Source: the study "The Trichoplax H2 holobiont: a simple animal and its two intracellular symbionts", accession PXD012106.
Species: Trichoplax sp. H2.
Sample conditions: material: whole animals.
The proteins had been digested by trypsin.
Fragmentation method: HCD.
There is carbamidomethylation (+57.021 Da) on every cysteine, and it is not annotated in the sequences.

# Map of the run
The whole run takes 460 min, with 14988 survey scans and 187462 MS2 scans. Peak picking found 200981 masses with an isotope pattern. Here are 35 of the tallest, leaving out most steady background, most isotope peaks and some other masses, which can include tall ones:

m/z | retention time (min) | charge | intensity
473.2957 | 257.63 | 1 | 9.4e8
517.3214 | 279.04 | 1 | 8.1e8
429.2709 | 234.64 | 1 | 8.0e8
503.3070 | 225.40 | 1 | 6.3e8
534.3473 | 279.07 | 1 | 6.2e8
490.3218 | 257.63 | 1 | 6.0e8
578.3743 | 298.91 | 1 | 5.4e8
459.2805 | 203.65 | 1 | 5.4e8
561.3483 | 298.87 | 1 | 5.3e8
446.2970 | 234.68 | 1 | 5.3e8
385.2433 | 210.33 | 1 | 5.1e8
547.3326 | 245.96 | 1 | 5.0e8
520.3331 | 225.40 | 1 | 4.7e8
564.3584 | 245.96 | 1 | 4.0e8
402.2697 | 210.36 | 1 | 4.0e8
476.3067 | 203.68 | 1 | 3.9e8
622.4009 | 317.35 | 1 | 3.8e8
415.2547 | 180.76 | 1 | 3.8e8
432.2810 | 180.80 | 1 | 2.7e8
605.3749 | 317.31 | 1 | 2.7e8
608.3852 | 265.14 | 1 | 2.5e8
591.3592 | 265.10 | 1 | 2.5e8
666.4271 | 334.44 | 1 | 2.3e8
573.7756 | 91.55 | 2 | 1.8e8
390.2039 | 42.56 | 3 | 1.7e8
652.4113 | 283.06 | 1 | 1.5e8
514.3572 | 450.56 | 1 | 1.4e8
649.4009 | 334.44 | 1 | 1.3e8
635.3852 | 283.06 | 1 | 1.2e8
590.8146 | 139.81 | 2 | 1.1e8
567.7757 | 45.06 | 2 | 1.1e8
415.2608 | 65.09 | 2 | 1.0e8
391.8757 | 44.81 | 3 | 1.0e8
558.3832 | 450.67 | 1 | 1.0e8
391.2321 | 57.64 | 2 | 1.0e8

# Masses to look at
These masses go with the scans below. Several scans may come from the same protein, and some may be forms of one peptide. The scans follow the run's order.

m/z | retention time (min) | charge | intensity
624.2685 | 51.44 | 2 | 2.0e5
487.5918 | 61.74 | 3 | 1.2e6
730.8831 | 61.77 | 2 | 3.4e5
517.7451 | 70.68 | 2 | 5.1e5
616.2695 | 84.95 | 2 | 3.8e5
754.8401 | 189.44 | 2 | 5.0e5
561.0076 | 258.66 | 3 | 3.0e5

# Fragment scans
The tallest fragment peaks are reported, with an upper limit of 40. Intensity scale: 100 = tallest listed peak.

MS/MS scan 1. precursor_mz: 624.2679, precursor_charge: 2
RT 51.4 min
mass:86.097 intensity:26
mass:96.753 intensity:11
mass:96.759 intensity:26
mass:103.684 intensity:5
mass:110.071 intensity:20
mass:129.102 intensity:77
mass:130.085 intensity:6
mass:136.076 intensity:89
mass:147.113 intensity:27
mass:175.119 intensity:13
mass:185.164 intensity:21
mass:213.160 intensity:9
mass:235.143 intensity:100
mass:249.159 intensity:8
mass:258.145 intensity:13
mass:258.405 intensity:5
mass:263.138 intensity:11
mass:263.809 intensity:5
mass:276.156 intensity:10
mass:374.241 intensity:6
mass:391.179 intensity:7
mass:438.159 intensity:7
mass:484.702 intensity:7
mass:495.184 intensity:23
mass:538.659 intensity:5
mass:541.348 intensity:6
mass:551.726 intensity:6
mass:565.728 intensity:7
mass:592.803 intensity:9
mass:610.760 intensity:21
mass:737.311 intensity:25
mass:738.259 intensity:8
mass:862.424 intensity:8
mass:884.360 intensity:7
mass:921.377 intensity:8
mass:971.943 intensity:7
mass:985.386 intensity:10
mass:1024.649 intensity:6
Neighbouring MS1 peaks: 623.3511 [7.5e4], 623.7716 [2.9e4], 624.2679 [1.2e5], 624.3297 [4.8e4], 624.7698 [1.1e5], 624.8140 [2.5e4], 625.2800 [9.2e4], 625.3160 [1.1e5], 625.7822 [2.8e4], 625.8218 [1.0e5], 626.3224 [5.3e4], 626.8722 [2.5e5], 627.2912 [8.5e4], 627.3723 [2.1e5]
Fragment ions:
129.102  y1-H2O
130.085  y1-NH3
136.076  immonium Y
147.113  y1
235.143  a2
258.145  y2-H2O
263.138  b2
276.156  y2
391.179  y3
565.728  y9-H2O²⁺
737.311  y6
884.360  y7
985.386  y8
Putative IDs:
* VYTM[+15.9949]SCVDEK: confident
From: Mitotic checkpoint protein BUB3 (TRIADDRAFT_53336, B3RNY4, Trichoplax adhaerens)

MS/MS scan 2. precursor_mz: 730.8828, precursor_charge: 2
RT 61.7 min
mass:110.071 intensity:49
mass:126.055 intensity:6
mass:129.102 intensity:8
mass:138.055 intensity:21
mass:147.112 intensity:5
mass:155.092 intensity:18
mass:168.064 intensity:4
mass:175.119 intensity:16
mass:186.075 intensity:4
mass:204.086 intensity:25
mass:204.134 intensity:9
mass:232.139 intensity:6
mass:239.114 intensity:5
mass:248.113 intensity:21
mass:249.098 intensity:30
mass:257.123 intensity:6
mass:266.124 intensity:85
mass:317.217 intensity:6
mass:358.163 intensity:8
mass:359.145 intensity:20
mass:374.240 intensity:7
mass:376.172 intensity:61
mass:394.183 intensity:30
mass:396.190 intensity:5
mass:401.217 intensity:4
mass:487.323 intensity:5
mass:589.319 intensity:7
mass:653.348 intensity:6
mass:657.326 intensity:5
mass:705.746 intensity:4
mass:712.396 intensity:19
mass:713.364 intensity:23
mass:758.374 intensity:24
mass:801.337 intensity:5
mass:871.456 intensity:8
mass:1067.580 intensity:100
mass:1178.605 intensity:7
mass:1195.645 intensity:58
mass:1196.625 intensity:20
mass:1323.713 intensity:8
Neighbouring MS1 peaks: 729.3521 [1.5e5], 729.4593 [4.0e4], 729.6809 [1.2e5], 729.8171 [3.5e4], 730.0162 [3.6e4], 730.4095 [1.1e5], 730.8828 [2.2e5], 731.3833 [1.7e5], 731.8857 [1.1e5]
Fragment ions:
110.071  immonium H
175.119  y1
248.113  b2-H2O
249.098  b2-NH3
257.123  int QQ
266.124  b2
376.172  b3-H2O
394.183  b3
401.217  y3
589.319  y11-H2O²⁺
653.348  y12-H2O²⁺
657.326  y6
758.374  y7
871.456  y8
1067.580  y10
1178.605  y11-NH3
1195.645  y11
1323.713  y12
Putative IDs:
* HQQPVITAANPER: confident
From: Mitotic checkpoint protein BUB3 (TRIADDRAFT_53336, B3RNY4, Trichoplax adhaerens)

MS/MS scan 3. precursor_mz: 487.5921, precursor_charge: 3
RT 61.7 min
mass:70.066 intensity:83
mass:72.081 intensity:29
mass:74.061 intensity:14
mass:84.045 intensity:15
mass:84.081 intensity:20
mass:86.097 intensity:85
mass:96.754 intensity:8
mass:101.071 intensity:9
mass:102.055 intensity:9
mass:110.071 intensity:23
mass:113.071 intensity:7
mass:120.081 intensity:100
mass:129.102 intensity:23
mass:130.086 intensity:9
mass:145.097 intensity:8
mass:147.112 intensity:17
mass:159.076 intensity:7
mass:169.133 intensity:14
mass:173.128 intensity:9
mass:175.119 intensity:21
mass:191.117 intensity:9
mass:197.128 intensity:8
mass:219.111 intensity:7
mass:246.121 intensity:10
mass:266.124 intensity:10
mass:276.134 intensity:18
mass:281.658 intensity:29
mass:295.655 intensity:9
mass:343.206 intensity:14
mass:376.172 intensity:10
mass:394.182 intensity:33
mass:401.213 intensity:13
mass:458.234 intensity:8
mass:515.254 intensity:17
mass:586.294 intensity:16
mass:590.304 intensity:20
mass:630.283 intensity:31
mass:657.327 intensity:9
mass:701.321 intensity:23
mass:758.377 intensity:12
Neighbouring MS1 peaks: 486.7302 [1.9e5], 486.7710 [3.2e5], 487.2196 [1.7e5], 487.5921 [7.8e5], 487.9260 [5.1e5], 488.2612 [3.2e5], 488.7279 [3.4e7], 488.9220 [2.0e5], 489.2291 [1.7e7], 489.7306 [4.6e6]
Same neutral mass as scan 2, at another charge and at about the same time. Recurring here: scan 2's b2, b3, y1, y3, y6 and y7.
Fragment ions:
70.066  immonium P
72.081  immonium V
74.061  immonium T
84.045  immonium E-H2O
86.097  immonium L/I
101.071  immonium Q
102.055  immonium E
110.071  immonium H
169.133  int PV-CO
175.119  y1
197.128  int PV
246.121  b4²⁺
266.124  b2
295.655  b5²⁺
376.172  b3-H2O
394.182  b3
401.213  y3
515.254  y4
586.294  y5
590.304  b5
657.327  y6
758.377  y7
Putative IDs:
* HQQPVITAANPER: confident
From: Mitotic checkpoint protein BUB3 (TRIADDRAFT_53336, B3RNY4, Trichoplax adhaerens)

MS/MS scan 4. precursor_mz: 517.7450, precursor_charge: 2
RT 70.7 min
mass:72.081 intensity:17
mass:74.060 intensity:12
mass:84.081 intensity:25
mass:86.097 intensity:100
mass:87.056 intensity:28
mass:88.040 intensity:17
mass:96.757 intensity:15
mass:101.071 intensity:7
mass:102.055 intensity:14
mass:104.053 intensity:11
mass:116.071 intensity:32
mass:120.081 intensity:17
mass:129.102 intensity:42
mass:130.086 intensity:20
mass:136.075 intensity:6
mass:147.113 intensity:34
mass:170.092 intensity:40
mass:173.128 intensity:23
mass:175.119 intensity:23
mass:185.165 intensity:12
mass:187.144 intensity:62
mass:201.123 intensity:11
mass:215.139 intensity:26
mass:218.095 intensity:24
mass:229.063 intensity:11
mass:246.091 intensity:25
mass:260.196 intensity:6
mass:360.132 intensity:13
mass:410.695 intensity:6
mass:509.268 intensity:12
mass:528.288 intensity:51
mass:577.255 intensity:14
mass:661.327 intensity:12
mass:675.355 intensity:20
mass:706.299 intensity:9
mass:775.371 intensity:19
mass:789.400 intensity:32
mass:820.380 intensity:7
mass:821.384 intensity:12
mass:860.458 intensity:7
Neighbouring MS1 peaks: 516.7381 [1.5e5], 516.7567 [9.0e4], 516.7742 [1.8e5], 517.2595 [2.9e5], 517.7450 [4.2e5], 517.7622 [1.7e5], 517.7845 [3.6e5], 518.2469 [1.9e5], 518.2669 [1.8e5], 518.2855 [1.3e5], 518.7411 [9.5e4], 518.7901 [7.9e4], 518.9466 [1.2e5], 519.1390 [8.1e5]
Fragment ions:
87.056  a1
101.071  immonium Q
104.053  immonium M
120.081  immonium F
175.119  y1
218.095  a2
229.063  b2-NH3
246.091  b2
360.132  b3
528.288  y4
675.355  y5
789.400  y6
Putative IDs:
* NMNFPQQR: confident
From: Mitotic checkpoint protein BUB3 (TRIADDRAFT_53336, B3RNY4, Trichoplax adhaerens)

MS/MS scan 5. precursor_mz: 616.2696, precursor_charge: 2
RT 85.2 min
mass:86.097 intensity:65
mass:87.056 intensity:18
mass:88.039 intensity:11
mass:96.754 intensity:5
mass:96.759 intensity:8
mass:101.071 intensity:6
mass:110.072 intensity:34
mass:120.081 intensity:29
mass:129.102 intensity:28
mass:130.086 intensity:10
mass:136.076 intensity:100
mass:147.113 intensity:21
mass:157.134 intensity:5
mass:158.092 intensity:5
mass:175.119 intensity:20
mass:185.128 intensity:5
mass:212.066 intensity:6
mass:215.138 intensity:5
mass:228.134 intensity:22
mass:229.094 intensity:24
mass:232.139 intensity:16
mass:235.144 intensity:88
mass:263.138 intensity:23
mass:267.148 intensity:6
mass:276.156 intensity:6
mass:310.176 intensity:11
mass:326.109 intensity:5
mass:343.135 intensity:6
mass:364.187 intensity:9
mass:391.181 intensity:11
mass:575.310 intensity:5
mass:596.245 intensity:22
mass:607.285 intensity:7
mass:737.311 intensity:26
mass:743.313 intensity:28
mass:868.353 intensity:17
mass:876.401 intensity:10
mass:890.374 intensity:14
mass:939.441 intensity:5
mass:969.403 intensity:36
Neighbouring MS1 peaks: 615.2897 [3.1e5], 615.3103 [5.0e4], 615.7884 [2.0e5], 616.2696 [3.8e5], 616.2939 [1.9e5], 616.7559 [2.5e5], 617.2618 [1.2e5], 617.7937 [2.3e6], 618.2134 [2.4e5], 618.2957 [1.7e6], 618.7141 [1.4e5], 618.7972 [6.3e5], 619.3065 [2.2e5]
Against scan 1, this peptide measures about 16.00 Da lighter. The peaks in common include scan 1's b2, y1, y2, y3 and y6. Shifted by that mass: that scan's y7 to 868.353, y8 to 969.403.
Fragment ions:
88.039  immonium D
129.102  y1-H2O
130.086  y1-NH3
136.076  immonium Y
147.113  y1
235.144  a2
263.138  b2
276.156  y2
364.187  b3
391.181  y3
737.311  y6
868.353  y7
969.403  y8
Putative IDs:
* VYTMSCVDEK: confident
From: Mitotic checkpoint protein BUB3 (TRIADDRAFT_53336, B3RNY4, Trichoplax adhaerens)

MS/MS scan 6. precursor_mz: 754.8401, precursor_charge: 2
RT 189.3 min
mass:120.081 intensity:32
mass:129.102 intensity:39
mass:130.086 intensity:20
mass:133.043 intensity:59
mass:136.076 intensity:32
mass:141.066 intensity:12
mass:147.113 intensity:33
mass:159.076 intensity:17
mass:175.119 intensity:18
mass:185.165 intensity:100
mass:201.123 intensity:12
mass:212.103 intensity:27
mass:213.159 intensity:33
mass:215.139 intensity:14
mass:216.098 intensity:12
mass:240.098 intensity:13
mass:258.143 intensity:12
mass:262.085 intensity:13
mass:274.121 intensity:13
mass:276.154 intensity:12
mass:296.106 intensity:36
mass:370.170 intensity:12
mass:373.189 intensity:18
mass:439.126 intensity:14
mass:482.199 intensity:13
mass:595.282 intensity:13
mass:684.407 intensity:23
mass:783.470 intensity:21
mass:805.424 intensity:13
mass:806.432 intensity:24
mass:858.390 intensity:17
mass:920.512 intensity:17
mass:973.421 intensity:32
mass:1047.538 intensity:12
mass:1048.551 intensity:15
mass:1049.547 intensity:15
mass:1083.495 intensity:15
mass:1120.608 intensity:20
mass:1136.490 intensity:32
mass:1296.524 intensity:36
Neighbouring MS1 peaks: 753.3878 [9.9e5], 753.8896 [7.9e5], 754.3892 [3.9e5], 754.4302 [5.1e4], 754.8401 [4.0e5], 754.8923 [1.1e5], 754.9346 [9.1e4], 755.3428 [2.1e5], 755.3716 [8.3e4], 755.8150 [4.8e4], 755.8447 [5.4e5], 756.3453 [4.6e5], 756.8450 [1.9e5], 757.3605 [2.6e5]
Fragment ions:
120.081  immonium F
129.102  y1-H2O
130.086  y1-NH3
133.043  immonium C(cam)
136.076  immonium Y
147.113  y1
185.165  a2
213.159  b2
258.143  y2-H2O
274.121  int IC
276.154  y2
373.189  b3
439.126  int CYD
858.390  y7
973.421  y8
1136.490  y9
1296.524  y10
Putative IDs:
* VICYDFNSSFEK: confident
From: Mitotic checkpoint protein BUB3 (TRIADDRAFT_53336, B3RNY4, Trichoplax adhaerens)

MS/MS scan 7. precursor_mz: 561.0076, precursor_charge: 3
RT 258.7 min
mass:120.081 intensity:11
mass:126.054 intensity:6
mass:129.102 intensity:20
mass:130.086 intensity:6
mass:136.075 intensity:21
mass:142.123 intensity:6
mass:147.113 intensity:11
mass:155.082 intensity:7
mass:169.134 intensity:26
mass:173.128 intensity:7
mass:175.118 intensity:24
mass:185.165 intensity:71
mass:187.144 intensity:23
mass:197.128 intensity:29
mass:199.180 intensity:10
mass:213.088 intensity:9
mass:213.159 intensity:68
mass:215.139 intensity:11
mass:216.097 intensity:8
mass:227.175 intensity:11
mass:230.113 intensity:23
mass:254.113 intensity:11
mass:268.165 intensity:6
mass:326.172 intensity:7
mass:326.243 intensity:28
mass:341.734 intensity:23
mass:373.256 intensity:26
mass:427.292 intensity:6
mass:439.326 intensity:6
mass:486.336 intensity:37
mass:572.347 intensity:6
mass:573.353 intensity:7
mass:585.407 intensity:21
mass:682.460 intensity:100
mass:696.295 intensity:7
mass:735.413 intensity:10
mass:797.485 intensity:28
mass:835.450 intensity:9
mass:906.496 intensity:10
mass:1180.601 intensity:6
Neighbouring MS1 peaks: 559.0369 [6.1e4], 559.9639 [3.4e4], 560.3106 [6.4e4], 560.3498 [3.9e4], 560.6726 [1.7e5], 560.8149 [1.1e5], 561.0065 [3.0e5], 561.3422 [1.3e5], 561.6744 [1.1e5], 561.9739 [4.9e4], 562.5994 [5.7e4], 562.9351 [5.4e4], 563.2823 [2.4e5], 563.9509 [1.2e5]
Fragment ions: no assignments
Putative IDs: no confident match

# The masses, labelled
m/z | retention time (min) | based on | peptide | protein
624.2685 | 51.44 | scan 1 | VYTM[+15.9949]SCVDEK | Mitotic checkpoint protein BUB3 (B3RNY4)
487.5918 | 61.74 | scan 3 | HQQPVITAANPER | Mitotic checkpoint protein BUB3 (B3RNY4)
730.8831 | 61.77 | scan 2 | HQQPVITAANPER | Mitotic checkpoint protein BUB3 (B3RNY4)
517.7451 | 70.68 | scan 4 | NMNFPQQR | Mitotic checkpoint protein BUB3 (B3RNY4)
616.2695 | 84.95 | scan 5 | VYTMSCVDEK | Mitotic checkpoint protein BUB3 (B3RNY4)
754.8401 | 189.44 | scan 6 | VICYDFNSSFEK | Mitotic checkpoint protein BUB3 (B3RNY4)
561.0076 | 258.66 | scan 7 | no label | -

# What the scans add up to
- Scans 1, 2, 3, 4, 5 and 6: 4 peptides of Mitotic checkpoint protein BUB3 (TRIADDRAFT_53336, B3RNY4, Trichoplax adhaerens). These scans cover residues 80-91, 128-150 and 167-174 of its 326 residues.